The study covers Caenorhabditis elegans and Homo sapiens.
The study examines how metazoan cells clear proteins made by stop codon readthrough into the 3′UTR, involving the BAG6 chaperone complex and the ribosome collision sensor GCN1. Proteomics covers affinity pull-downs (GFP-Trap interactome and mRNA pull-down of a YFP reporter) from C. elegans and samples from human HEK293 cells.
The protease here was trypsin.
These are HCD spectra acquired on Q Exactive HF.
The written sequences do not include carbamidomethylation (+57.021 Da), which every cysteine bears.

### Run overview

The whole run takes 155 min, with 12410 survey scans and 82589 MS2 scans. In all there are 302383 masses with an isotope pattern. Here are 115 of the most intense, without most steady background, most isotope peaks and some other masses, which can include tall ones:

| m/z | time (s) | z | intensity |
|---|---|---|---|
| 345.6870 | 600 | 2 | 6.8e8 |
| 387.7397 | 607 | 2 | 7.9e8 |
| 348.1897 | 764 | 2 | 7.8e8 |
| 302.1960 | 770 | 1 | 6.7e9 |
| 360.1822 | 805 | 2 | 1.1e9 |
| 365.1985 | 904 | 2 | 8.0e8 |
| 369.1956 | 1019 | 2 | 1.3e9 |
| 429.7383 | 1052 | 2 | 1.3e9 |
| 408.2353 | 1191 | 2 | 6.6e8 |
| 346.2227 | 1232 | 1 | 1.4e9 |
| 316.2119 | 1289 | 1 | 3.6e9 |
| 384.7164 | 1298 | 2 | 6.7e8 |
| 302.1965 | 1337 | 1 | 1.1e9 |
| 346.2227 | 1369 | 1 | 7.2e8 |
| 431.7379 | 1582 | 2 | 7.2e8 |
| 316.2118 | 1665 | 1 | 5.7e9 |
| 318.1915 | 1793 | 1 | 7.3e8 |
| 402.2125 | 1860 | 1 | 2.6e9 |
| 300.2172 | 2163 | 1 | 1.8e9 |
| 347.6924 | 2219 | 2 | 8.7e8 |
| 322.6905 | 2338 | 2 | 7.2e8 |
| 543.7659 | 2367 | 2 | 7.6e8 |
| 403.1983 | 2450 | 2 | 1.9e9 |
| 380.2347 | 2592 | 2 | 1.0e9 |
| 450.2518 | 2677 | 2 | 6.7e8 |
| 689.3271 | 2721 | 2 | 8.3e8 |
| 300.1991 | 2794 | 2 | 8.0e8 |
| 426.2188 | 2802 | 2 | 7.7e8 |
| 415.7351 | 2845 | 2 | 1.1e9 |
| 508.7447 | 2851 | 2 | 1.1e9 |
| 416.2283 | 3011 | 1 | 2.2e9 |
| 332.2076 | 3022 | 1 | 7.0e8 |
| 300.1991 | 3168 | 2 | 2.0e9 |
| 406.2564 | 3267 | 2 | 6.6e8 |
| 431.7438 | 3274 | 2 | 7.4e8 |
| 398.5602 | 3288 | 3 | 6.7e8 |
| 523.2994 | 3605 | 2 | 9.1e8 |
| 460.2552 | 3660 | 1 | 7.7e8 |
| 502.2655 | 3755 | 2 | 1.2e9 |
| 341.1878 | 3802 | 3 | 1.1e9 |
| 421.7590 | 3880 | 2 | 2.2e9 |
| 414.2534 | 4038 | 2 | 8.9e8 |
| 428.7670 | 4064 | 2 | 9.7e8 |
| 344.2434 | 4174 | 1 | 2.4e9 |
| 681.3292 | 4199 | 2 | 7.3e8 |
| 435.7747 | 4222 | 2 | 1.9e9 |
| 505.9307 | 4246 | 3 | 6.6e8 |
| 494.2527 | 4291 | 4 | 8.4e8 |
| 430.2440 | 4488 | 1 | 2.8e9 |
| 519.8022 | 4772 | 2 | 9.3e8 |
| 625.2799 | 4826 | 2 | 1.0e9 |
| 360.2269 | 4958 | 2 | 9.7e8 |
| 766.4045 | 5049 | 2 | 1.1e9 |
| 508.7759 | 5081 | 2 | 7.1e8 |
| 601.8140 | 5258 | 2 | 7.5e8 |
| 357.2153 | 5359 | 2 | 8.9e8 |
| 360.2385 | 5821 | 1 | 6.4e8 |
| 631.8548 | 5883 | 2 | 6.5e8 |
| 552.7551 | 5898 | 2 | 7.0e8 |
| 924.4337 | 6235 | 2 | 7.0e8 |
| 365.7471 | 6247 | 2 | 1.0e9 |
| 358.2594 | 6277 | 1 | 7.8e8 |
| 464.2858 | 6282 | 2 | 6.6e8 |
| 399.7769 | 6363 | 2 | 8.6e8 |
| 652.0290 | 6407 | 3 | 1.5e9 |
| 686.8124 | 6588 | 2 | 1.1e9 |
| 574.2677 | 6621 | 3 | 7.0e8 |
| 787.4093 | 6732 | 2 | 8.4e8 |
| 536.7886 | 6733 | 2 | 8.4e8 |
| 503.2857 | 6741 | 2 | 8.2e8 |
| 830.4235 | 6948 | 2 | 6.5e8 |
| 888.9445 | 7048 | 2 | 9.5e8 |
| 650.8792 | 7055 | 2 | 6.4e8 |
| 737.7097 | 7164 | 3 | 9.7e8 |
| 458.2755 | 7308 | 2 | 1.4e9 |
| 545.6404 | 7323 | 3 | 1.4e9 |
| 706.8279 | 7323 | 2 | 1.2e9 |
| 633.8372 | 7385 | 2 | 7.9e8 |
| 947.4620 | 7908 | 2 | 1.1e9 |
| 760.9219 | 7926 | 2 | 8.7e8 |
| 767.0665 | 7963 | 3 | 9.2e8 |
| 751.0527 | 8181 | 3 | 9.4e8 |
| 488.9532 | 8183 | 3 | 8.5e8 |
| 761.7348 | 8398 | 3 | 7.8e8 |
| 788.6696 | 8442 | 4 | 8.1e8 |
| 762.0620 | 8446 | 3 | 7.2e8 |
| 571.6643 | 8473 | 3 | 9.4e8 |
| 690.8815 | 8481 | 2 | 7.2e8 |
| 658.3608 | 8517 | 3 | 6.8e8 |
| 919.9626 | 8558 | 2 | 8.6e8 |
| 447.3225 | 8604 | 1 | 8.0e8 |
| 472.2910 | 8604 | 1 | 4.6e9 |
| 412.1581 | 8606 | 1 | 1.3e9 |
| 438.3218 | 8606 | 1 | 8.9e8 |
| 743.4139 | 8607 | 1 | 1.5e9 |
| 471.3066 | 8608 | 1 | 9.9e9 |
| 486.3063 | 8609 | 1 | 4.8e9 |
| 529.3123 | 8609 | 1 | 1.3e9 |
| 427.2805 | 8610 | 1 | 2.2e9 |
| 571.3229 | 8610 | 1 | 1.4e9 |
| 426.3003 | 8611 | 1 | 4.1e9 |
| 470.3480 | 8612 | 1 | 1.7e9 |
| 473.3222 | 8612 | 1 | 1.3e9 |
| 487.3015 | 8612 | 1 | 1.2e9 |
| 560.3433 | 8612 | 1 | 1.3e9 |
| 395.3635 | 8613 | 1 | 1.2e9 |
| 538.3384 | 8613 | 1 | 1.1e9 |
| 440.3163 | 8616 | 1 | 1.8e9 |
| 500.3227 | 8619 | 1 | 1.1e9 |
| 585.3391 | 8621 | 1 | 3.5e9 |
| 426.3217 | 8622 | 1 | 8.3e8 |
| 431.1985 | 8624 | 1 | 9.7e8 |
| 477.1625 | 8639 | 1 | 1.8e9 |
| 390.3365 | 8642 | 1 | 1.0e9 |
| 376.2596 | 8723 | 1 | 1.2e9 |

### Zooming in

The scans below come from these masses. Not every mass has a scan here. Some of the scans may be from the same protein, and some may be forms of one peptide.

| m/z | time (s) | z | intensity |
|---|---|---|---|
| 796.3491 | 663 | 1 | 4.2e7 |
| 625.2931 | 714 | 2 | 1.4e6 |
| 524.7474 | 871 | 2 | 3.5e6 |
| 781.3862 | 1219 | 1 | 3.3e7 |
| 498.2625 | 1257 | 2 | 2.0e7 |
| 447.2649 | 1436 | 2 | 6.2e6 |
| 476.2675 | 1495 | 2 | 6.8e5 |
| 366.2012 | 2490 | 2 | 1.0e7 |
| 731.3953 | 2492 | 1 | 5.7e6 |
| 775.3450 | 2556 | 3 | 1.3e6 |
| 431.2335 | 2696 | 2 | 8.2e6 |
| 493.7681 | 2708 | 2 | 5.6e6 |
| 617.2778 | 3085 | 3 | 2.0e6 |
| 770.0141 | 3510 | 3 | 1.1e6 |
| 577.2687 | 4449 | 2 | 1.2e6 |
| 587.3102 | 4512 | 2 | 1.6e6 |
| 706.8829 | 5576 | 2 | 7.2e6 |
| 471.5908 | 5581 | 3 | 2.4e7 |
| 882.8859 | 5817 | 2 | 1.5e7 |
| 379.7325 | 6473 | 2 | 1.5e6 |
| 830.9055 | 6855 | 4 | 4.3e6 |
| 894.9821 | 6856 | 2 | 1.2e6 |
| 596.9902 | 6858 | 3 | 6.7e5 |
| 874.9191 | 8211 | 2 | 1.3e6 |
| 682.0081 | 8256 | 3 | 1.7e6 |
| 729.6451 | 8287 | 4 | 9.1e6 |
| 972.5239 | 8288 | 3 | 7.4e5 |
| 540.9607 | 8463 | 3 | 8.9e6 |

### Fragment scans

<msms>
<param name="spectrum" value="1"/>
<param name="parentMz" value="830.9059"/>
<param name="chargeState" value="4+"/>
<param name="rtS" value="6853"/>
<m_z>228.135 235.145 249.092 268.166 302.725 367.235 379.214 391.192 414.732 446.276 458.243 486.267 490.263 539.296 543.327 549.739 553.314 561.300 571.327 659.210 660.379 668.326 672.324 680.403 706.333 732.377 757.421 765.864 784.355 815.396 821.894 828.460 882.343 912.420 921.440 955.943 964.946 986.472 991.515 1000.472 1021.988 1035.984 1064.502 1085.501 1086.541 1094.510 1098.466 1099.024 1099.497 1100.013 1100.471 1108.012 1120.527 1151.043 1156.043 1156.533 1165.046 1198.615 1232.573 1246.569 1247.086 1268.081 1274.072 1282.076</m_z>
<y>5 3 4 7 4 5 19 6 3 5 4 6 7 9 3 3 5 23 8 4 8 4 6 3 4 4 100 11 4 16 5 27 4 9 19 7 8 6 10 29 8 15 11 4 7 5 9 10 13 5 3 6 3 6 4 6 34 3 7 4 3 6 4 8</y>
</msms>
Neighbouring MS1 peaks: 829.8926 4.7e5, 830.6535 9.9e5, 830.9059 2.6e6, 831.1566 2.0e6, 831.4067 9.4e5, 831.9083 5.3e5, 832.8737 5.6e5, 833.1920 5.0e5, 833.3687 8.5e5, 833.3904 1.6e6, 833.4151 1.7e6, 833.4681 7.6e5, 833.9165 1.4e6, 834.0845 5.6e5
First choice: GRLPDEEDADLYRVPDSAAGSNYAPVAVSER at M+1 - secure
From: Tyrosine-protein kinase receptor cam-1 (cam-1, G5EGK5)
What each peak is: 757.42 y7; 1165.05 b22^2; 1000.47 b18^2; 828.46 y8; 561.30 y5; 921.44 b16^2; 379.21 y7^2; 815.40 b14^2; 1035.98 b19^2; 1099.50 b21-17^2; 1064.50 b20^2; 765.86 b13^2; 1099.02 b21-18^2; 991.52 y9; 1098.47 b10; 539.30 b5; 912.42 b8; 660.38 y6; 1282.08 b24^2; 964.95 b17^2; 490.26 y4; 1232.57 y12-17; 955.94 b17-18^2; 268.17 APV internal; 1108.01 b21^2; 1156.53 b22-17^2; 391.19 y3; 367.24 PVAV internal; 1246.57 b23^2; 668.33 b6; 1156.04 b22-18^2; 549.74 b10^2; 414.73 y8^2

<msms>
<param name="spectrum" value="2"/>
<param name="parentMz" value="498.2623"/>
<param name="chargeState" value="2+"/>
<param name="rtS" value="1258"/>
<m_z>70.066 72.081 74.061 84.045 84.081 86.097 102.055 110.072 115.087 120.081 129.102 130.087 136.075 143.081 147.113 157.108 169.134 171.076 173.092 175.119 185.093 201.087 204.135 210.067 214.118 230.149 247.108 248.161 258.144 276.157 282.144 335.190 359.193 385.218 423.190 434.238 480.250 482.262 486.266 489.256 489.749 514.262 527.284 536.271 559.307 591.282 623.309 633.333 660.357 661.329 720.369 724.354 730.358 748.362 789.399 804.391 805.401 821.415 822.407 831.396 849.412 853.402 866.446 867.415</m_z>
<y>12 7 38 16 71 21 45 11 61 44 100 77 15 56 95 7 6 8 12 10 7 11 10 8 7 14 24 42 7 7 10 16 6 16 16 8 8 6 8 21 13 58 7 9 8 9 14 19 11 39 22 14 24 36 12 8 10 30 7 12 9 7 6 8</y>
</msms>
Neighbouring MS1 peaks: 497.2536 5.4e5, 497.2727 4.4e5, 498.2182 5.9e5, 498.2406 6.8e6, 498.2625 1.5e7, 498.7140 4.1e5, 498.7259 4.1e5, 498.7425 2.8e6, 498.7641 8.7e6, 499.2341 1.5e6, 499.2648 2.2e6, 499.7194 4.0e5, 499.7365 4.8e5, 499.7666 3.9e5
First choice: RVEEFSTK - secure
From: Serine hydroxymethyltransferase (mel-32, P50432)
What each peak is: 129.10 y1-18; 147.11 y1; 130.09 y1-17; 84.08 immonium K-17; 514.26 b4; 102.06 immonium E; 120.08 immonium F; 248.16 y2; 661.33 b5; 74.06 immonium T; 748.36 b6; 821.42 y7-18; 730.36 b6-18; 720.37 a6; 489.26 p-18^2; 633.33 a5; 84.05 immonium E-18; 385.22 b3; 335.19 y3; 230.15 y2-18; 489.75 p-17^2; 831.40 b7-18; 849.41 b7; 486.27 a4; 72.08 immonium V; 482.26 y4
Likely also present: AAETSLM[+15.9949]EK, charge 2, m/z 498.24; its peaks: 143.08 b2; 276.16 y2; 423.19 y3; 536.27 y4; 623.31 y5; 724.35 y6; 853.40 y7

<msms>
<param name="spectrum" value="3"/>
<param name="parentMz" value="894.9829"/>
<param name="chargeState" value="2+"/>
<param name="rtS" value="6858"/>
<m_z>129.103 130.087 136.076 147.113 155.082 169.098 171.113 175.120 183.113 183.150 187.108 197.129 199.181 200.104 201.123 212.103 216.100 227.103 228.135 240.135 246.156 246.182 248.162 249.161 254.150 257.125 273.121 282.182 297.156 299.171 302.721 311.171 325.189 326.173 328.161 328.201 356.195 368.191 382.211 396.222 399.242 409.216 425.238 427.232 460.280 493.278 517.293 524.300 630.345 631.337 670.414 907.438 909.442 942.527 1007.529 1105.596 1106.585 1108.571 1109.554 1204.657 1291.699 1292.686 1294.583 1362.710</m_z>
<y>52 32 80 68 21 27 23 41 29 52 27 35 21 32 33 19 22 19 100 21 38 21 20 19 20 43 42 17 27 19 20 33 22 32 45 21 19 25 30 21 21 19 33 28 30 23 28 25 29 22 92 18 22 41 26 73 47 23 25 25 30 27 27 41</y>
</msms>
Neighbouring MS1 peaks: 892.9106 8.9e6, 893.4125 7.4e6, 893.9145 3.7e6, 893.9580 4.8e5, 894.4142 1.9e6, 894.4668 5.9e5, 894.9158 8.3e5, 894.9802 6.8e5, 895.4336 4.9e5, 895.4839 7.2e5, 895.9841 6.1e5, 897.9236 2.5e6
First choice: GAVAGAASVYGNTPIDVVK - secure
From: Putative tricarboxylate transport protein, mitochondrial (K11H3.3, P34519)
What each peak is: 228.14 b3; 670.41 y6; 136.08 immonium Y; 1105.60 y10; 147.11 y1; 129.10 y1-18; 273.12 GNT internal; 1362.71 y13; 942.53 y9; 425.24 PIDV internal; 130.09 y1-17; 326.17 PID internal; 200.10 AGA internal; 460.28 y4; 1291.70 y12; 427.23 b6; 1204.66 y11; 328.20 a5; 246.18 y2; 299.17 b4; 356.20 b5; 409.22 b6-18

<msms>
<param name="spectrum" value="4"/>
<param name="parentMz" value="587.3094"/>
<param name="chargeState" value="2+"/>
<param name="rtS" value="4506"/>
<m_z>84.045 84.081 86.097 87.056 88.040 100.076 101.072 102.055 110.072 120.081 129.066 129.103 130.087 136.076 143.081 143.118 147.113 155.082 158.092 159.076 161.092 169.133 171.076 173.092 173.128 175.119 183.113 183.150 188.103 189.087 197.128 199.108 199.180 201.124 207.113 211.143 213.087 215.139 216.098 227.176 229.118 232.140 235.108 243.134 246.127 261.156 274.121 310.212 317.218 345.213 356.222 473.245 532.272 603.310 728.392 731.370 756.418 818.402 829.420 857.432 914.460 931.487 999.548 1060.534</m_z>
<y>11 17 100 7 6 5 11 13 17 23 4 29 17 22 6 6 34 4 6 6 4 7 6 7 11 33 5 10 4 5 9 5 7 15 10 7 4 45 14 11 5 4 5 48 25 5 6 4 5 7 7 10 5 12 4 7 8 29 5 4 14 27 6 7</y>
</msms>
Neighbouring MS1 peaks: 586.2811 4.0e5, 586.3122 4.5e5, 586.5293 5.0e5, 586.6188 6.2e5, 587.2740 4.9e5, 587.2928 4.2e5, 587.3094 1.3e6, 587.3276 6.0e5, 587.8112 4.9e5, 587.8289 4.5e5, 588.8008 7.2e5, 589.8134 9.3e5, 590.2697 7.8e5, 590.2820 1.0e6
First choice: IEISQAEIDR - secure
From: Uncharacterized protein B0403.3 (B0403.3, Q11077)
What each peak is: 86.10 immonium L/I; 243.13 b2; 215.14 a2; 175.12 y1; 818.40 y7; 931.49 y8; 201.12 IS internal; 216.10 SQ internal; 914.46 y8-17; 102.06 immonium E; 603.31 y5; 173.13 IS-28 internal; 84.05 immonium E-18; 101.07 immonium Q; 1060.53 y9; 731.37 y6; 356.22 b3; 158.09 y1-17; 88.04 immonium D; 532.27 y4; 183.11 IS-18 internal; 229.12 ID internal; 188.10 SQ-28 internal

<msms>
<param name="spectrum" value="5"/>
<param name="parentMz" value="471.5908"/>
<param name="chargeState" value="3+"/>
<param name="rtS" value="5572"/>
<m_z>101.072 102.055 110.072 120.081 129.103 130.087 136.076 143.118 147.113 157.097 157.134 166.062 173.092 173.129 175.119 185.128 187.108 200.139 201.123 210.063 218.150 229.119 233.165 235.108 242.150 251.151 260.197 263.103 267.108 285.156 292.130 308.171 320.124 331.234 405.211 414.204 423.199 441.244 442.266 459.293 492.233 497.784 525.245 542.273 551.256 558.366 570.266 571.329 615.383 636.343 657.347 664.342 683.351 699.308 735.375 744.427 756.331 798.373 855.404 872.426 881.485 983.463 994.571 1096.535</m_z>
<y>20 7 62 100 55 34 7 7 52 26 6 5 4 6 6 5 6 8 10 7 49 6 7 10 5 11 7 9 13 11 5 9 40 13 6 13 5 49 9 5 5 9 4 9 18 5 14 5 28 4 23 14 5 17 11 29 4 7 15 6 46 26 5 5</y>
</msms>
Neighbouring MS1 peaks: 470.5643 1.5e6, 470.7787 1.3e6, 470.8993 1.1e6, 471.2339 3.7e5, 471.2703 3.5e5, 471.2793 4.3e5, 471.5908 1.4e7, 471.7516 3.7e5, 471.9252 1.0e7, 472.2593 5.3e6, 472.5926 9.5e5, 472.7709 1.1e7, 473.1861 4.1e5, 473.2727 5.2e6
First choice: VGDFIHEGVQIAK - secure
From: Serine hydroxymethyltransferase (mel-32, P50432)
What each peak is: 120.08 immonium F; 110.07 immonium H; 129.10 a2; 147.11 y1; 218.15 y2; 441.24 y8^2; 881.49 y8; 320.12 GDF internal; 130.09 y1-17; 744.43 y7; 615.38 y6; 157.10 b2; 657.35 y12^2; 101.07 immonium Q; 855.40 b8; 331.23 y3; 267.11 HE internal; 251.15 IH internal; 285.16 GVQ internal; 201.12 y2-17; 235.11 DF-28 internal; 497.78 y9^2; 263.10 DF internal; 442.27 y4-17; 200.14 y2-18; 102.06 immonium E; 798.37 b7; 157.13 IA-28 internal; 185.13 IA internal; 994.57 y9; 571.33 y10^2; 459.29 y4; 423.20 HEGV internal; 242.15 QI internal; 558.37 y5

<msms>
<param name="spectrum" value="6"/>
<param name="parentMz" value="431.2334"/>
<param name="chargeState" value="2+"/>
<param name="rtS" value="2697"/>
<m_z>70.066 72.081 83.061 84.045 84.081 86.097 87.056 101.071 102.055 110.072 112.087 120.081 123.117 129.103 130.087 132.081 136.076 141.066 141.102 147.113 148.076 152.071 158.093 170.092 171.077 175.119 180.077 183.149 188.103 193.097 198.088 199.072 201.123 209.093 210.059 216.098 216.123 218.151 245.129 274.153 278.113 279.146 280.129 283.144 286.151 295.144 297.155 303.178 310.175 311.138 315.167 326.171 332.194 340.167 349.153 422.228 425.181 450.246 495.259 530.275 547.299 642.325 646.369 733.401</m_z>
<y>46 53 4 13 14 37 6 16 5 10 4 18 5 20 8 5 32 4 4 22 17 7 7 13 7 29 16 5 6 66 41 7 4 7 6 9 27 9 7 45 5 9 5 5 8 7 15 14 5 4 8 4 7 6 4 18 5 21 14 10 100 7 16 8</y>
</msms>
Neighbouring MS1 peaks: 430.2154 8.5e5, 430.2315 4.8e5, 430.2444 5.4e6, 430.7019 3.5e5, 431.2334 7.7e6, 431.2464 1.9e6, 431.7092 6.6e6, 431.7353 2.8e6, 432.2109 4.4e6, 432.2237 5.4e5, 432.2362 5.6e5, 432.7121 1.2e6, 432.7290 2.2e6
First choice: QSVPFQR - secure
From: RRM domain-containing protein (rnp-5, Q21155)
What each peak is: 547.30 y4; 72.08 immonium V; 70.07 immonium P; 274.15 y4^2; 198.09 b2-18; 175.12 y1; 450.25 y3; 422.23 p-18^2; 120.08 immonium F; 101.07 a1; 646.37 y5; 297.16 b3-18; 303.18 y2; 84.05 immonium Q-17; 530.28 y4-17; 216.10 b2; 286.15 y2-17; 733.40 y6; 315.17 b3; 245.13 PF internal; 199.07 b2-17; 158.09 y1-17; 188.10 a2; 112.09 immonium R-17

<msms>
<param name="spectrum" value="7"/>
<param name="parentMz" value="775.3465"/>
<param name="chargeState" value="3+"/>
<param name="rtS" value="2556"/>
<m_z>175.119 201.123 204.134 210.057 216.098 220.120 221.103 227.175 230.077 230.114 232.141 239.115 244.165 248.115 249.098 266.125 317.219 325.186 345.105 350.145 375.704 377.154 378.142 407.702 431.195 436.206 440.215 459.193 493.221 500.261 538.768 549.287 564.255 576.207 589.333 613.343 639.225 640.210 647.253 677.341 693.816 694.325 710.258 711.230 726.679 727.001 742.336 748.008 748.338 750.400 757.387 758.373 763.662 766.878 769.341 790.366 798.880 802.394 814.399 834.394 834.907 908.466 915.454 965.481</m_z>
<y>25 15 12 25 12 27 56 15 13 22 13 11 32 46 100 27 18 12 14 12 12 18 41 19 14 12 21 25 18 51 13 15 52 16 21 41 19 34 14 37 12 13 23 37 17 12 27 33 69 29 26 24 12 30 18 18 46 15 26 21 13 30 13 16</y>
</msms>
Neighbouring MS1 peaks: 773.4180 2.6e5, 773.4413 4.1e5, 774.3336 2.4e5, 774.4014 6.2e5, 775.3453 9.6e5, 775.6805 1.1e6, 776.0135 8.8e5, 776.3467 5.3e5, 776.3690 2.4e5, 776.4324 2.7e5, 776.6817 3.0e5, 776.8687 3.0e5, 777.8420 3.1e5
First choice: QHEM[+15.9949]DAPINDQNTHLANM[+15.9949]GR - secure
From: F-actin-capping protein subunit beta (cap-2, P34686)
What each peak is: 249.10 b2-17; 221.10 TH-18 internal; 564.26 y5; 500.26 y5-64; 248.12 b2-18; 798.88 y14^2; 613.34 y6-64; 378.14 b3-17; 677.34 y6; 640.21 b5-17; 766.88 y14-64^2; 750.40 y7-64; 266.13 b2; 814.40 y7; 175.12 y1; 710.26 b6-18; 440.22 PIND internal; 834.39 y15^2; 639.23 b5-18; 407.70 y7^2; 790.37 y14-17^2; 493.22 y4; 769.34 p-18^3; 377.15 b3-18; 232.14 y2; 915.45 y8; 230.08 ND internal; 693.82 y12^2; 325.19 PIN internal; 375.70 y7-64^2; 216.10 NT internal; 239.12 TH internal

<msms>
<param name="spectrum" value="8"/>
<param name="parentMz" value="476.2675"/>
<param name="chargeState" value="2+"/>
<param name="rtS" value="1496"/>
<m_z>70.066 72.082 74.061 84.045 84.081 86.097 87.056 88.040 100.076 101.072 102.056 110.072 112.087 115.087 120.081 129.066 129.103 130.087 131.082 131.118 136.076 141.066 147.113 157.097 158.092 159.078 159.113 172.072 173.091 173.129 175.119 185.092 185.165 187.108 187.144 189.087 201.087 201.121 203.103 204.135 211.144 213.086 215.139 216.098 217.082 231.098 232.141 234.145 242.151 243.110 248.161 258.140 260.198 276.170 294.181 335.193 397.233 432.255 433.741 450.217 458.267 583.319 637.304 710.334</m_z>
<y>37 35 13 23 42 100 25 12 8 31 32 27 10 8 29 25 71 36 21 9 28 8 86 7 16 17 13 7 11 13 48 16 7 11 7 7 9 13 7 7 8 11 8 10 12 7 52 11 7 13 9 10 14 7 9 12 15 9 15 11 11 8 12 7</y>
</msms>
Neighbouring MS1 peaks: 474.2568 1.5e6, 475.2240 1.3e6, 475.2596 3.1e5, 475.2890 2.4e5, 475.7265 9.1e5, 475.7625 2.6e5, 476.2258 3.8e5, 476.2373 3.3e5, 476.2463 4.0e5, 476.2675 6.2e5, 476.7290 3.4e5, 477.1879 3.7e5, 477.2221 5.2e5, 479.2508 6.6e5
First choice: ASPLIHEGK - uncertain
From: Ig-like domain-containing protein (CELE_F21C10.7, Q19663), if the peptide is right
What each peak is: 86.10 immonium L/I; 147.11 y1; 129.10 y1-18; 84.08 immonium K-17; 70.07 immonium P; 130.09 y1-17; 102.06 immonium E; 110.07 immonium H; 84.05 immonium E-18; 131.08 a2; 159.08 b2; 397.23 y7^2; 187.11 y2-17; 141.07 b2-18; 583.32 y5; 204.14 y2

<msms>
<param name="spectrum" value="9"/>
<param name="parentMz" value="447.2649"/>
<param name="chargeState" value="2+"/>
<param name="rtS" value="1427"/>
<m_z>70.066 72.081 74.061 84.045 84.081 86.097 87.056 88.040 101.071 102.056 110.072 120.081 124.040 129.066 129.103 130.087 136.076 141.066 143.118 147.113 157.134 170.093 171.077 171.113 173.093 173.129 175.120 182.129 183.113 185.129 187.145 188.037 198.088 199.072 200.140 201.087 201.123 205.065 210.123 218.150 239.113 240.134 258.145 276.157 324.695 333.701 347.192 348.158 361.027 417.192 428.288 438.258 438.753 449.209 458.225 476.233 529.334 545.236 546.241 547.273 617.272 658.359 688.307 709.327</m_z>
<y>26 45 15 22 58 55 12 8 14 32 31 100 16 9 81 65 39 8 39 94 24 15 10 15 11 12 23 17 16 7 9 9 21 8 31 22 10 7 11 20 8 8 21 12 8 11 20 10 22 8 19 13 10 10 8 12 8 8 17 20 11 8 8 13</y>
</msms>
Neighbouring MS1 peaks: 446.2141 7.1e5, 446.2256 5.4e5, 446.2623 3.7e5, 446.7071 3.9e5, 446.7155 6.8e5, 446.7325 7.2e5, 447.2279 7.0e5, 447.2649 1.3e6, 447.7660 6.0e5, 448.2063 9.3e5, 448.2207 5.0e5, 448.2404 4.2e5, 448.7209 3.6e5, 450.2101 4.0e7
First choice: QVHTPLAK - secure
From: Serine hydroxymethyltransferase (mel-32, P50432)
What each peak is: 147.11 y1; 129.10 y1-18; 130.09 y1-17; 84.08 immonium K-17; 86.10 immonium L/I; 72.08 immonium V; 200.14 a2; 110.07 immonium H; 70.07 immonium P; 84.05 immonium Q-17; 218.15 y2; 428.29 y4; 74.06 immonium T; 101.07 a1; 438.26 p-18^2; 333.70 y6^2; 210.12 b2-18; 438.75 p-17^2; 201.12 y2-17; 529.33 y5; 324.70 y6-18^2

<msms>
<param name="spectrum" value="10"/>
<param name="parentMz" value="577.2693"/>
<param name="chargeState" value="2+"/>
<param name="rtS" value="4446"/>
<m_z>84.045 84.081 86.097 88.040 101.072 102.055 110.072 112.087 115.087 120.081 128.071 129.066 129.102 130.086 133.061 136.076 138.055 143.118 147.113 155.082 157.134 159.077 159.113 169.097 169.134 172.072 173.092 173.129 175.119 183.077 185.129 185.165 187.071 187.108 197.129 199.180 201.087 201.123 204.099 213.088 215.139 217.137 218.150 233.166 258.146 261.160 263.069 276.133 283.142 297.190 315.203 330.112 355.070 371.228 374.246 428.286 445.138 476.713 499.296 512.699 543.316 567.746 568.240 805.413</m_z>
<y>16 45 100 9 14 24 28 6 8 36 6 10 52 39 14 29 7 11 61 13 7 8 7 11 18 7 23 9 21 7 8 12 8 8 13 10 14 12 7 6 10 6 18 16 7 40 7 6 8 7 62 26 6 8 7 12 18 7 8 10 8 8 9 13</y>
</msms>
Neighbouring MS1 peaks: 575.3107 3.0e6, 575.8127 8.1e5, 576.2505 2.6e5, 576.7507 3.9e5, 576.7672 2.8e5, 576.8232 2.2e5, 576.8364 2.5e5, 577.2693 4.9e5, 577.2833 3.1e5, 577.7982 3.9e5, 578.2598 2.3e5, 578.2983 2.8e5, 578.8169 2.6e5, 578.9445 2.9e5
First choice: EAM[+15.9949]DFDLPAK at M+1 - secure
From: Small, acid-soluble spore protein gamma-type (CELE_F54B8.4, H9G342)
What each peak is: 86.10 immonium L/I; 315.20 y3; 147.11 y1; 129.10 y1-18; 84.08 immonium K-17; 130.09 y1-17; 120.08 immonium F; 330.11 b3-18; 102.06 a1; 173.09 a2; 445.14 b4-18; 218.15 y2; 84.05 immonium E-18; 201.09 b2; 805.41 y7; 201.12 y2-17; 428.29 y4; 169.10 PA internal; 88.04 immonium D; 543.32 y5; 263.07 M[+15.9949]D internal; 183.08 b2-18; 297.19 y3-18

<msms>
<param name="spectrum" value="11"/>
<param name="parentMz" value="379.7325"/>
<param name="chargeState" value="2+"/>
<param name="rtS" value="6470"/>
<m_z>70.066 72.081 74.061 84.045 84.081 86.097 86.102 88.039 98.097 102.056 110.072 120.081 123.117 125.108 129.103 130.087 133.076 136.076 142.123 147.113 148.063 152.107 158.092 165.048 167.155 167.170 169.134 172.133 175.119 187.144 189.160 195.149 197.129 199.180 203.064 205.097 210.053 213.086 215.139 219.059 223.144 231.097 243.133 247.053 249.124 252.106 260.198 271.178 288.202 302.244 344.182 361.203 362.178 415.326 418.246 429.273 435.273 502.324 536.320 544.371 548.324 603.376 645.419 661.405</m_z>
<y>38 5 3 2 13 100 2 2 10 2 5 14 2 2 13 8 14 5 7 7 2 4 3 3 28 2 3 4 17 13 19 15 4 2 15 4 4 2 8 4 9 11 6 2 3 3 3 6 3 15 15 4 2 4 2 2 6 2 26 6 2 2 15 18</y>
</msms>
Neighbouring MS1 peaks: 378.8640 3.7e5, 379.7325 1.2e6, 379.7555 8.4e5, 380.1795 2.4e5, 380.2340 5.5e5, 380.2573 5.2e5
First choice: unidentified

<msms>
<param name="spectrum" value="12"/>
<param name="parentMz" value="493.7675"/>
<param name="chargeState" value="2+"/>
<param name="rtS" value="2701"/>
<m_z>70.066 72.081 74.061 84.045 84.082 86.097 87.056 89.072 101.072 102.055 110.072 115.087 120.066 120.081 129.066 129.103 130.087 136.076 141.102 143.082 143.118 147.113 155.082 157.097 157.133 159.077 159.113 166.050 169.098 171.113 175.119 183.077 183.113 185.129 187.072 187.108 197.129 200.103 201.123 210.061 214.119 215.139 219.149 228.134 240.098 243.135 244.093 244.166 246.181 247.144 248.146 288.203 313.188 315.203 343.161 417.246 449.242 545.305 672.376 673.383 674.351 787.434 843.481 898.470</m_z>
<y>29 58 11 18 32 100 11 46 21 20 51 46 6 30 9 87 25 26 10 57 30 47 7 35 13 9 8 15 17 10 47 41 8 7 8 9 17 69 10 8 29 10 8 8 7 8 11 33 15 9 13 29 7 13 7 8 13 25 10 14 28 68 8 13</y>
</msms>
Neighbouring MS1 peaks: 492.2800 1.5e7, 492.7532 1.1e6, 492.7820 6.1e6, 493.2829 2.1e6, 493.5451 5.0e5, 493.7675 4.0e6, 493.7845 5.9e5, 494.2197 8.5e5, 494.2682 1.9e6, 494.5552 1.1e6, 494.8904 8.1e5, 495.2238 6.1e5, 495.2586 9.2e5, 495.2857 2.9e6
First choice: AQLEQEIR - secure
From: Tyrosine-protein kinase receptor cam-1 (cam-1, G5EGK5)
What each peak is: 86.10 immonium L/I; 200.10 b2; 787.43 y6; 175.12 y1; 183.08 b2-17; 288.20 y2; 674.35 y5; 545.31 y4; 101.07 immonium Q; 102.06 immonium E; 84.05 immonium E-18; 449.24 y7-18^2; 898.47 y7-17; 417.25 y3; 313.19 b3

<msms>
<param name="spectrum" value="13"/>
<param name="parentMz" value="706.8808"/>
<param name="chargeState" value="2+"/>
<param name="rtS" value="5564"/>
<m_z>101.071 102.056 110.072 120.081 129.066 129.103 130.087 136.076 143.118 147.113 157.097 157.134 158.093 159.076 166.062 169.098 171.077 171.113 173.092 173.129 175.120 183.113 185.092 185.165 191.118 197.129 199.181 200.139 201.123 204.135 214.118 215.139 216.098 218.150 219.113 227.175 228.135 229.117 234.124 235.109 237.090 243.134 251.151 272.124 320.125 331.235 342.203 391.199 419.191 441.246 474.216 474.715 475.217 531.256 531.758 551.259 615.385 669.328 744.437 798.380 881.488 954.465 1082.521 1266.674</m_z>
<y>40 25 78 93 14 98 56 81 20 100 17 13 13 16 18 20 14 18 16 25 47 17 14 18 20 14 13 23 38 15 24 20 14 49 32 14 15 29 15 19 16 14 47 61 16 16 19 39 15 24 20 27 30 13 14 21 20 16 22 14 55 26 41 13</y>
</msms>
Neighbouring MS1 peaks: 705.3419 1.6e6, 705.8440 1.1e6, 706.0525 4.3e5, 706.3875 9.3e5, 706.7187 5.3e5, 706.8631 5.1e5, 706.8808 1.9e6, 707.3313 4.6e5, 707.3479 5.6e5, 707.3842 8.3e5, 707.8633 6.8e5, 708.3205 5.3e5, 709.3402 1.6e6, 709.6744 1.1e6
Same neutral mass as scan 5, in a different charge state and at about the same time. The peaks in common include that scan's b2, b7, y1, y2, y3, y6, y8 and y8^2.
First choice: VGDFIHEGVQIAK - secure
From: Serine hydroxymethyltransferase (mel-32, P50432)
What each peak is: 147.11 y1; 129.10 a2; 120.08 immonium F; 110.07 immonium H; 272.12 b3; 130.09 y1-17; 881.49 y8; 218.15 y2; 251.15 IH internal; 1082.52 b10; 101.07 immonium Q; 391.20 a4; 201.12 y2-17; 954.47 b9; 102.06 immonium E; 441.25 y8^2; 200.14 y2-18; 615.39 y6; 157.10 b2; 669.33 b6; 331.24 y3; 320.13 GDF internal; 228.14 VQ internal; 419.19 b4; 798.38 b7

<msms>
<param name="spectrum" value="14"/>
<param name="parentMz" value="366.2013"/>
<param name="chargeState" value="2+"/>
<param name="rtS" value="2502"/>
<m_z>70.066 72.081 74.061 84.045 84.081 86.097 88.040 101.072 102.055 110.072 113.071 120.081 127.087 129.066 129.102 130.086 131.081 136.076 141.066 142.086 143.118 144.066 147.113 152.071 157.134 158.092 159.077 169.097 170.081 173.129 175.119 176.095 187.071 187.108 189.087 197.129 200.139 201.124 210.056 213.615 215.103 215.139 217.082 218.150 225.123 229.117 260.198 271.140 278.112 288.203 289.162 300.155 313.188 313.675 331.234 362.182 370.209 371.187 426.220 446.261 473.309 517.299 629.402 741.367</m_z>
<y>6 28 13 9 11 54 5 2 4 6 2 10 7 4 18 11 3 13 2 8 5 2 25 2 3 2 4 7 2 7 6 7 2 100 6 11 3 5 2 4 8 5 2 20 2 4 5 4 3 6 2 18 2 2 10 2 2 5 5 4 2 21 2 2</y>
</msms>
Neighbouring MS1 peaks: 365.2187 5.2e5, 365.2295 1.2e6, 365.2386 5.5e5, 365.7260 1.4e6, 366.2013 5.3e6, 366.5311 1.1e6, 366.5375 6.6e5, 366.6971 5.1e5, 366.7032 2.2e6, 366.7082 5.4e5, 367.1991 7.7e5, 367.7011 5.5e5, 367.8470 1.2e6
First choice: DVADLAK - probable
From: Serine hydroxymethyltransferase (mel-32, P50432)
What each peak is: 187.11 a2; 86.10 immonium L/I; 72.08 immonium V; 147.11 y1; 517.30 y5; 218.15 y2; 129.10 y1-18; 300.16 ADL internal; 84.08 immonium K-17; 130.09 y1-17; 331.23 y3; 215.10 b2; 201.12 y2-17; 88.04 a1; 159.08 AD-28 internal; 446.26 y4; 229.12 DL internal; 200.14 y2-18; 187.07 AD internal

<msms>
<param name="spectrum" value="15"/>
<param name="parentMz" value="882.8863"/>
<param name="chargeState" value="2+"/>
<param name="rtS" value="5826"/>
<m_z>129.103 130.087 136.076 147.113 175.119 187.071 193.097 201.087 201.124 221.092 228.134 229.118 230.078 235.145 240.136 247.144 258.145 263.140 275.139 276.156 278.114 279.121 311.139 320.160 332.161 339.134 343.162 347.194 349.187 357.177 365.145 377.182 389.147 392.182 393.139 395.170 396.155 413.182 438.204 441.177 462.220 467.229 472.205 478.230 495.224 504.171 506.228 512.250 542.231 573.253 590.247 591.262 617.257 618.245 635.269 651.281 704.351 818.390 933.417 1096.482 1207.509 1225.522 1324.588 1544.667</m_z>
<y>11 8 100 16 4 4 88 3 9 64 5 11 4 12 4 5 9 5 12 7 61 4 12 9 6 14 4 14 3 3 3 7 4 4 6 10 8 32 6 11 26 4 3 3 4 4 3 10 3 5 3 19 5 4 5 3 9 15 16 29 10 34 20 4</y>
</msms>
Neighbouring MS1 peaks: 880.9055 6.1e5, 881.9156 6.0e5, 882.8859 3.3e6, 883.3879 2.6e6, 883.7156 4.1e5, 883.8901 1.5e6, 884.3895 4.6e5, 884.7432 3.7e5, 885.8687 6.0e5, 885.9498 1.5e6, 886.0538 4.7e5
First choice: GYGYVEYDNLEDAEK - secure
From: RRM domain-containing protein (rnp-5, Q21155)
What each peak is: 136.08 immonium Y; 193.10 a2; 221.09 b2; 278.11 b3; 1225.52 y10; 413.18 a4; 1096.48 y9; 462.22 y4; 1324.59 y11; 591.26 y5; 147.11 y1; 933.42 y8; 818.39 y7; 347.19 y3; 235.15 YV-28 internal; 229.12 VE internal; 441.18 b4; 129.10 y1-18; 1207.51 y10-18; 320.16 GYV internal; 258.15 y2-18; 201.12 VE-28 internal; 704.35 y6; 130.09 y1-17; 276.16 y2; 393.14 YDN internal; 573.25 y5-18; 228.13 NL internal; 263.14 YV internal; 230.08 DN internal; 1544.67 y13; 343.16 DNL internal; 392.18 YVE internal; 187.07 DA internal; 472.21 DNLE internal; 201.09 AE internal; 506.23 YDNL internal; 357.18 NLE internal; 651.28 b6-18

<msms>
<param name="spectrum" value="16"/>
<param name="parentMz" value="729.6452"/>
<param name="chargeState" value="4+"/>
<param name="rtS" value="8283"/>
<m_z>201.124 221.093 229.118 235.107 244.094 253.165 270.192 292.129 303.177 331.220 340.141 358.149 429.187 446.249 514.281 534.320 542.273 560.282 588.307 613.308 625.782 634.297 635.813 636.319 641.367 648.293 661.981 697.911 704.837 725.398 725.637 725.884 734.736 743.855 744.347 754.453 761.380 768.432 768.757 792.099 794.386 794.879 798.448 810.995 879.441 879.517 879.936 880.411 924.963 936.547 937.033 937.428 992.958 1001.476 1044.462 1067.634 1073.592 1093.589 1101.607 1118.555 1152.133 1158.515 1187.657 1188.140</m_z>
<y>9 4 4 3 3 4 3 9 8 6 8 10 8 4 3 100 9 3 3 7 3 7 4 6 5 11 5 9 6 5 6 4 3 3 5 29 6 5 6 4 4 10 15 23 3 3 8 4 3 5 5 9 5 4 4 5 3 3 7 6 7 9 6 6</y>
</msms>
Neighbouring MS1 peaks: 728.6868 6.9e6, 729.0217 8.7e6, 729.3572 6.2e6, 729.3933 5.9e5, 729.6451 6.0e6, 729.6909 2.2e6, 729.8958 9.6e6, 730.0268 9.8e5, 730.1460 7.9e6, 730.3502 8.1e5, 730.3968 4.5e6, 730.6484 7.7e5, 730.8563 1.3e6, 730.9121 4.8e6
First choice: HGYALATGGTDNHLLLVDLRPIGVEGAR - secure
From: Serine hydroxymethyltransferase (mel-32, P50432)
What each peak is: 534.32 y10^2; 754.45 y14^2; 811.00 y15^2; 798.45 y8; 648.29 b13^2; 358.15 b3; 201.12 DL-28 internal; 697.91 y13^2; 542.27 b5; 1158.52 b12; 292.13 GYA internal; 429.19 b4; 340.14 b3-18; 303.18 y3; 613.31 b6; 1101.61 y21^2; 1152.13 y22^2; 761.38 b15^2; 704.84 b14^2; 1187.66 y23^2; 641.37 y12^2; 936.55 y17^2; 768.43 y22^3; 1067.63 y10; 725.40 p-17^4; 221.09 GY internal; 1044.46 b11; 229.12 DL internal; 792.10 y23^3; 235.11 YA internal; 514.28 a5; 734.74 y21^3; 879.52 y16^2; 924.96 b18^2; 270.19 LR internal; 588.31 y6

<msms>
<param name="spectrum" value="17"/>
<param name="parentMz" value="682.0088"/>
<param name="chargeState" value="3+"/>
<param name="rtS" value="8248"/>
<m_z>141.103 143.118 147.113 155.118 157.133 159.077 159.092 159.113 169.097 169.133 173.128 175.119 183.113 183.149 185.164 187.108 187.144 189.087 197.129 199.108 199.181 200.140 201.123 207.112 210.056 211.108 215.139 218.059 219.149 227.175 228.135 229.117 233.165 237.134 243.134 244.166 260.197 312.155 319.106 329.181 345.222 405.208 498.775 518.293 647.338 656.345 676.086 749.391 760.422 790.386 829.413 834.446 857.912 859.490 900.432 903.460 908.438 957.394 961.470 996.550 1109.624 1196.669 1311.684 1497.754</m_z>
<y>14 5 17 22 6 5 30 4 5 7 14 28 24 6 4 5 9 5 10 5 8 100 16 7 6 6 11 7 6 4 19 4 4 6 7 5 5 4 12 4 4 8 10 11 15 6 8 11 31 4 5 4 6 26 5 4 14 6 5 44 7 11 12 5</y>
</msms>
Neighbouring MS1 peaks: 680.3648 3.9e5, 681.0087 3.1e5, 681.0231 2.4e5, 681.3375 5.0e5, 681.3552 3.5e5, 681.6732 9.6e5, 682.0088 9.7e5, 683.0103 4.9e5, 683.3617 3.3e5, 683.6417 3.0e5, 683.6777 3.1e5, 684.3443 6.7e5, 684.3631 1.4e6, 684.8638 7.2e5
First choice: NITGCWDSIHVIEITER at M+1 - secure
From: F-actin-capping protein subunit beta (cap-2, P34686)
What each peak is: 200.14 a2; 996.55 y8; 760.42 y6; 159.09 immonium W; 175.12 y1; 859.49 y7; 183.11 SI-18 internal; 228.14 b2; 201.12 SI internal; 647.34 y5; 173.13 SI-28 internal; 908.44 y15^2; 1311.68 y11; 319.11 TGC internal; 1196.67 y10; 518.29 y4; 749.39 y12^2; 215.14 IT internal; 498.78 y8^2; 197.13 IT-18 internal; 187.14 IT-28 internal; 405.21 y3; 1109.62 y9; 218.06 GC internal; 243.13 IE internal; 237.13 HV internal; 656.35 y11^2; 857.91 y14^2; 211.11 b2-17; 1497.75 y12; 159.08 TG internal; 829.41 y13^2; 312.16 b3-17; 329.18 b3

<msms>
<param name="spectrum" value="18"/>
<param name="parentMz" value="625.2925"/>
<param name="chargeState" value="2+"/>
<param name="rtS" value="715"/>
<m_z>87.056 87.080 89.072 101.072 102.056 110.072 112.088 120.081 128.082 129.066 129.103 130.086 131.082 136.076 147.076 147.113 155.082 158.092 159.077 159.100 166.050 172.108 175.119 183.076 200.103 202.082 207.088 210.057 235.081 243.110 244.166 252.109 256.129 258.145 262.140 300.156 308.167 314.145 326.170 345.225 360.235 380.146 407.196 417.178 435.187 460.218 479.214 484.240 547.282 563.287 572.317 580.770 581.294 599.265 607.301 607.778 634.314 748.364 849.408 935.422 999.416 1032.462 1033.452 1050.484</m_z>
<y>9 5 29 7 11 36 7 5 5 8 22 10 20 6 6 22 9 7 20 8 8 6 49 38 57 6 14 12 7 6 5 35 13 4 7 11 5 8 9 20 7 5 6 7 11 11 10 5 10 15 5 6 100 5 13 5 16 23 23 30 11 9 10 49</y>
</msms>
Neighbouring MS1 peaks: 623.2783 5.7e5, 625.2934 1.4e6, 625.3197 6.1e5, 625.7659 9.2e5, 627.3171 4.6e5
First choice: AQNSTNSSDAVR - secure
From: Small, acid-soluble spore protein gamma-type (CELE_F54B8.4, H9G342)
What each peak is: 200.10 b2; 175.12 y1; 1050.48 y10; 183.08 b2-17; 748.36 y7; 849.41 y8; 345.23 y3; 634.31 y6; 547.28 y5; 1033.45 y10-17; 87.06 immonium N; 1032.46 y10-18; 314.15 b3; 101.07 immonium Q; 158.09 y1-17; 112.09 immonium R-17; 172.11 a2; 580.77 y11-18^2

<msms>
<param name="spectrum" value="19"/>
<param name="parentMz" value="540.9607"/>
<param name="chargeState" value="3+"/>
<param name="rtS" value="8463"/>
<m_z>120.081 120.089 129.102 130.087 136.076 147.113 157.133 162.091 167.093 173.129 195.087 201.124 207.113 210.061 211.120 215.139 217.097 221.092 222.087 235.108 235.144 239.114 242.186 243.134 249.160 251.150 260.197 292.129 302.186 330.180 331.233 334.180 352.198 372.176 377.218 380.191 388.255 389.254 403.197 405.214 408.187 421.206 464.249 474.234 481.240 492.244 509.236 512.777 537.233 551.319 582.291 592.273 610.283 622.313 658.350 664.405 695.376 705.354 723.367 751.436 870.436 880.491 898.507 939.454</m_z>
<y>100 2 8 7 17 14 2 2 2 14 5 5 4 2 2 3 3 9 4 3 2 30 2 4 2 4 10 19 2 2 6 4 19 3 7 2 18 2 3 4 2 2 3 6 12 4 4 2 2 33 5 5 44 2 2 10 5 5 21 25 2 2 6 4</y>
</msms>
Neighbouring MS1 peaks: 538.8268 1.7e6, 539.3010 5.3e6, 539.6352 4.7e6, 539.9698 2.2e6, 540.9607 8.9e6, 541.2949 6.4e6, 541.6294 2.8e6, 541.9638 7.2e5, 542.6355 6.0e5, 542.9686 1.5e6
First choice: THLEEIFSIYGAIK - secure
From: RRM domain-containing protein (rnp-5, Q21155)
What each peak is: 120.08 immonium F; 610.28 b5; 551.32 y5; 239.11 b2; 751.44 y7; 723.37 b6; 292.13 YGA internal; 352.20 b3; 388.26 y4; 136.08 immonium Y; 173.13 SI-28 internal; 147.11 y1; 481.24 b4; 260.20 y2; 664.41 y6; 221.09 YG internal; 129.10 y1-18; 130.09 y1-17; 331.23 y3; 898.51 y8; 201.12 SI internal; 695.38 a6; 705.35 b6-18; 592.27 b5-18; 582.29 a5; 405.21 IYGA internal; 207.11 FS-28 internal; 243.13 LE internal; 939.45 b8-18; 509.24 HLEE internal; 251.15 HL internal; 372.18 LEE internal; 215.14 LE-28 internal; 235.11 FS internal; 217.10 FS-18 internal; 870.44 b7; 211.12 a2; 421.21 SIYG internal; 380.19 HLE internal; 880.49 y8-18; 242.19 y2-18

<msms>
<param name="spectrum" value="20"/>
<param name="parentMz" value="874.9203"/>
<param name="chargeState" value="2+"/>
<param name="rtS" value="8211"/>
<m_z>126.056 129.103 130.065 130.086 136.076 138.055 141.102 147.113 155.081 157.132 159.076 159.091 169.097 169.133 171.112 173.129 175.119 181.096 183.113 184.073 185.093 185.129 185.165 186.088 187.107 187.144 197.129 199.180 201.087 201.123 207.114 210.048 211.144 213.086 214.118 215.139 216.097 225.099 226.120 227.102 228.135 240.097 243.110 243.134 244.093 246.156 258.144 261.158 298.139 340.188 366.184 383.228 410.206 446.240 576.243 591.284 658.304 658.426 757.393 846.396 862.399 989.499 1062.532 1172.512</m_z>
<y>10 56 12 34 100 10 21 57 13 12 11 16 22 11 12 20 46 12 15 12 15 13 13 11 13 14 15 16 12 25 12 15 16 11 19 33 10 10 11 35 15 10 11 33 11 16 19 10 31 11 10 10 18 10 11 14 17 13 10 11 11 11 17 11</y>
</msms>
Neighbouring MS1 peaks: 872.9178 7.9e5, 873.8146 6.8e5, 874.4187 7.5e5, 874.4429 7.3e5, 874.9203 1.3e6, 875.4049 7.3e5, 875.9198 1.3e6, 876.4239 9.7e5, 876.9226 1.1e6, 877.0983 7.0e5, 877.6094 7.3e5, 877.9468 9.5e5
First choice: none found

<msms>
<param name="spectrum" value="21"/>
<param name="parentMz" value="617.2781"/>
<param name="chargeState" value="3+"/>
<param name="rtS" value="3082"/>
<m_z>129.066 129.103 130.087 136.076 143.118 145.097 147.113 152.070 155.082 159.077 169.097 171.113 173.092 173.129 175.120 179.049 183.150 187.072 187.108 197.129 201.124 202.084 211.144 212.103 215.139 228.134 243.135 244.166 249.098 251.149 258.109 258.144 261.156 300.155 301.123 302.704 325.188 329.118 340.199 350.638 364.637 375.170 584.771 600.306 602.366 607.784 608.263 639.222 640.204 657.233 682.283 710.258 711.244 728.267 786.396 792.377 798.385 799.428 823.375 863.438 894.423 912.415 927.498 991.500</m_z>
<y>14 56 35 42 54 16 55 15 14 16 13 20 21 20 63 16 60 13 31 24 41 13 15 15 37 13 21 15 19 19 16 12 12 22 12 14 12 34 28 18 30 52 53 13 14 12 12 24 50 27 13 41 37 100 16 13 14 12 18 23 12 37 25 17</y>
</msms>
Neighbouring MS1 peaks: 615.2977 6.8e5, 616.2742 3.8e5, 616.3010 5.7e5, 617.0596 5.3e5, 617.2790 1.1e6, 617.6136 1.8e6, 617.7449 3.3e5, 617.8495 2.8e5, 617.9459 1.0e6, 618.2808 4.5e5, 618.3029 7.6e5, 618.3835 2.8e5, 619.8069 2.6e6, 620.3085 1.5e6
First choice: QHEM[+15.9949]DAPINDQNTHLA - probable
From: F-actin-capping protein subunit beta (cap-2, P34686)
What each peak is: 728.27 b6; 640.20 b5-17; 710.26 b6-18; 711.24 b6-17; 912.42 y8; 329.12 b5^2; 364.64 b6^2; 340.20 y3; 657.23 b5; 639.22 b5-18; 249.10 b2-17; 798.39 y7; 325.19 PIN internal

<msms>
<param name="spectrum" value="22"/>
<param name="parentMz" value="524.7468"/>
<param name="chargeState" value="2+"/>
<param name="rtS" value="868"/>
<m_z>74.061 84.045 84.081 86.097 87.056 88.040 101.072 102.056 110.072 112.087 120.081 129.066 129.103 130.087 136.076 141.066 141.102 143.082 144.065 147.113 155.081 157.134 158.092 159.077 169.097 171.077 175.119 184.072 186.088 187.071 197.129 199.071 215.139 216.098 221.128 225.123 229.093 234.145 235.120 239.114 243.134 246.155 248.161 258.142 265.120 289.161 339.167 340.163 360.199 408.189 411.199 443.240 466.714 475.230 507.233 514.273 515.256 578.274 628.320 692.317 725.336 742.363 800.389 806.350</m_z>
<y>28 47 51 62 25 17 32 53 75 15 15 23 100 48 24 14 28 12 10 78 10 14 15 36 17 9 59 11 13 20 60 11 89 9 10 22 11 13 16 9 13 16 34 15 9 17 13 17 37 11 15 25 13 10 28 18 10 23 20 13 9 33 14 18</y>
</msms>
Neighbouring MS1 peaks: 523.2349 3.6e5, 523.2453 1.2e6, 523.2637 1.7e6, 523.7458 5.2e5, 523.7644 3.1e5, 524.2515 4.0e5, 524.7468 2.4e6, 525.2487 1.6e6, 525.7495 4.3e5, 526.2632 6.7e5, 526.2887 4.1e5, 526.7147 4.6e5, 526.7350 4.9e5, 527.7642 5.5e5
First choice: ELNNAM[+15.9949]ANR - secure
From: F-actin-capping protein subunit beta (cap-2, P34686)
What each peak is: 215.14 a2; 86.10 immonium L/I; 175.12 y1; 102.06 a1; 84.05 immonium E-18; 360.20 y3; 742.36 y7-64; 507.23 y4; 87.06 immonium N; 443.24 y4-64; 578.27 y5; 225.12 b2-18; 628.32 y6-64; 514.27 y5-64; 806.35 y7; 289.16 y2; 158.09 y1-17; 112.09 immonium R-17; 692.32 y6; 339.17 b3-18; 243.13 b2

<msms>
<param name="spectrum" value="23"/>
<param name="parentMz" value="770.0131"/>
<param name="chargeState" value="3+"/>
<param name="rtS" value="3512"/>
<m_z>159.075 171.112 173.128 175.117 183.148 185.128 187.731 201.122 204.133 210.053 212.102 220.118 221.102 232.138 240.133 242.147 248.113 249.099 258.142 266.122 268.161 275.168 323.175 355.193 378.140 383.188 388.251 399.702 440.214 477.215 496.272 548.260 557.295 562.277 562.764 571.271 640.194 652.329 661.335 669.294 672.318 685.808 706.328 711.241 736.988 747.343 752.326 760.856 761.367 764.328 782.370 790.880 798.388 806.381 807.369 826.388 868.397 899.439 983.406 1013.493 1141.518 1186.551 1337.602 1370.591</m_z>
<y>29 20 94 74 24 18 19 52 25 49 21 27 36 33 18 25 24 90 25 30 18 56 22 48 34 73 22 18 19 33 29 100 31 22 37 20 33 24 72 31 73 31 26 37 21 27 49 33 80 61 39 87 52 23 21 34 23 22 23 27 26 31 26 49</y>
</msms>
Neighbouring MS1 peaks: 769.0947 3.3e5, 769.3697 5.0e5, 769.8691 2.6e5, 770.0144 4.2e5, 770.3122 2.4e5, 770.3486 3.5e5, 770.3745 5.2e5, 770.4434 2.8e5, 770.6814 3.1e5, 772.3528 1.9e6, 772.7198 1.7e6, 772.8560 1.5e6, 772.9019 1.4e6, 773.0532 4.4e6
Against scan 7, the neutral mass is about 16.00 Da lighter. The peaks in common include that scan's b2, y1 and y2. Moved by the same mass, divided by the ion's charge: that scan's y4 to 477.22, y5 to 548.26, y6 to 661.34, y7 to 798.39, y7^2 to 399.70.
First choice: QHEM[+15.9949]DAPINDQNTHLANMGR - secure
From: F-actin-capping protein subunit beta (cap-2, P34686)
What each peak is: 548.26 y5; 249.10 b2-17; 790.88 y14^2; 175.12 y1; 661.34 y6; 764.33 p-17^3; 798.39 y7; 1370.59 y12; 782.37 y14-17^2; 562.76 y10-17^2; 711.24 b6-17; 378.14 b3-17; 826.39 y15^2; 232.14 y2; 477.22 y4; 640.19 b5-17; 685.81 y12^2; 266.12 b2; 1013.49 y9; 248.11 b2-18; 899.44 y8; 562.28 y10-18^2; 571.27 y10^2; 399.70 y7^2

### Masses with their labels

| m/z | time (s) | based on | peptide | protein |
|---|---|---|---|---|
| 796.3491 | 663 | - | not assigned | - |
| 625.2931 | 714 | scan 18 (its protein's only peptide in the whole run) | AQNSTNSSDAVR | Small, acid-soluble spore protein gamma-type (H9G342) (rests on one peptide) |
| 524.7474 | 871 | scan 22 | ELNNAM[+15.9949]ANR | cap-2 |
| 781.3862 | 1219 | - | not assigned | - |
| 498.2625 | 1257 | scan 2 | RVEEFSTK | mel-32 |
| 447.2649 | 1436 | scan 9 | QVHTPLAK | mel-32 |
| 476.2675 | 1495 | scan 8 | ASPLIHEGK (only a guess) | Ig-like domain-containing protein (Q19663), if the peptide is right |
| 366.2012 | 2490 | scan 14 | DVADLAK | mel-32 |
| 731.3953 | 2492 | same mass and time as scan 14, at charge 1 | DVADLAK | mel-32 |
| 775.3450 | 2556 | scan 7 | QHEM[+15.9949]DAPINDQNTHLANM[+15.9949]GR | cap-2 |
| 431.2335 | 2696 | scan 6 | QSVPFQR | rnp-5 |
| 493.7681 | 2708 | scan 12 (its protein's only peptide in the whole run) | AQLEQEIR | cam-1 (rests on one peptide) |
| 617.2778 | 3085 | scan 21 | QHEM[+15.9949]DAPINDQNTHLA | cap-2 |
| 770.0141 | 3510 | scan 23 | QHEM[+15.9949]DAPINDQNTHLANMGR | cap-2 |
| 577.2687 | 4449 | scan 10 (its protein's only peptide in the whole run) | EAM[+15.9949]DFDLPAK at M+1 | Small, acid-soluble spore protein gamma-type (H9G342) (rests on one peptide) |
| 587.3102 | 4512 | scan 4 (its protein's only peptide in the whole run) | IEISQAEIDR | B0403.3 (rests on one peptide) |
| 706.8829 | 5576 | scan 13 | VGDFIHEGVQIAK | mel-32 |
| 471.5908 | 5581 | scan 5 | VGDFIHEGVQIAK | mel-32 |
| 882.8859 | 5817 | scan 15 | GYGYVEYDNLEDAEK | rnp-5 |
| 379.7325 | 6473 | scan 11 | not assigned | - |
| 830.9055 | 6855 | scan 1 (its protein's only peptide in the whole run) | GRLPDEEDADLYRVPDSAAGSNYAPVAVSER at M+1 | cam-1 (rests on one peptide) |
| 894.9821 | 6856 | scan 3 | GAVAGAASVYGNTPIDVVK | K11H3.3 |
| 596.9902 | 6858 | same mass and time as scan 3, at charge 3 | GAVAGAASVYGNTPIDVVK | K11H3.3 |
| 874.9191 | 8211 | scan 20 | not assigned | - |
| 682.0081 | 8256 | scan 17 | NITGCWDSIHVIEITER at M+1 | cap-2 |
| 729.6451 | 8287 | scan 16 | HGYALATGGTDNHLLLVDLRPIGVEGAR | mel-32 |
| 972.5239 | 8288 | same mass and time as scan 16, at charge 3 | HGYALATGGTDNHLLLVDLRPIGVEGAR | mel-32 |
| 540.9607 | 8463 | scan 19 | THLEEIFSIYGAIK | rnp-5 |

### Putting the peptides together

- Scans 1 and 12: 2 peptides of Tyrosine-protein kinase receptor cam-1 (cam-1, G5EGK5). These scans cover residues 163-193 and 636-643 of its 928 residues.
- Scans 2, 5, 9, 13, 14 and 16: 5 peptides of Serine hydroxymethyltransferase (mel-32, P50432). These scans cover residues 28-35, 370-397, 446-458 and 484-498 of its 507 residues.
- Scans 6, 15 and 19: 3 peptides of RRM domain-containing protein (rnp-5, Q21155). These scans cover residues 147-160, 176-190 and 214-220 of its 289 residues.
- Scans 7, 17, 21, 22 and 23: 4 peptides of F-actin-capping protein subunit beta (cap-2, P34686). These scans cover residues 144-160, 195-214 and 260-268 of its 270 residues.
- Scans 10 and 18: 2 peptides of Small, acid-soluble spore protein gamma-type (CELE_F54B8.4, H9G342). These scans cover residues 39-60 of its 104 residues.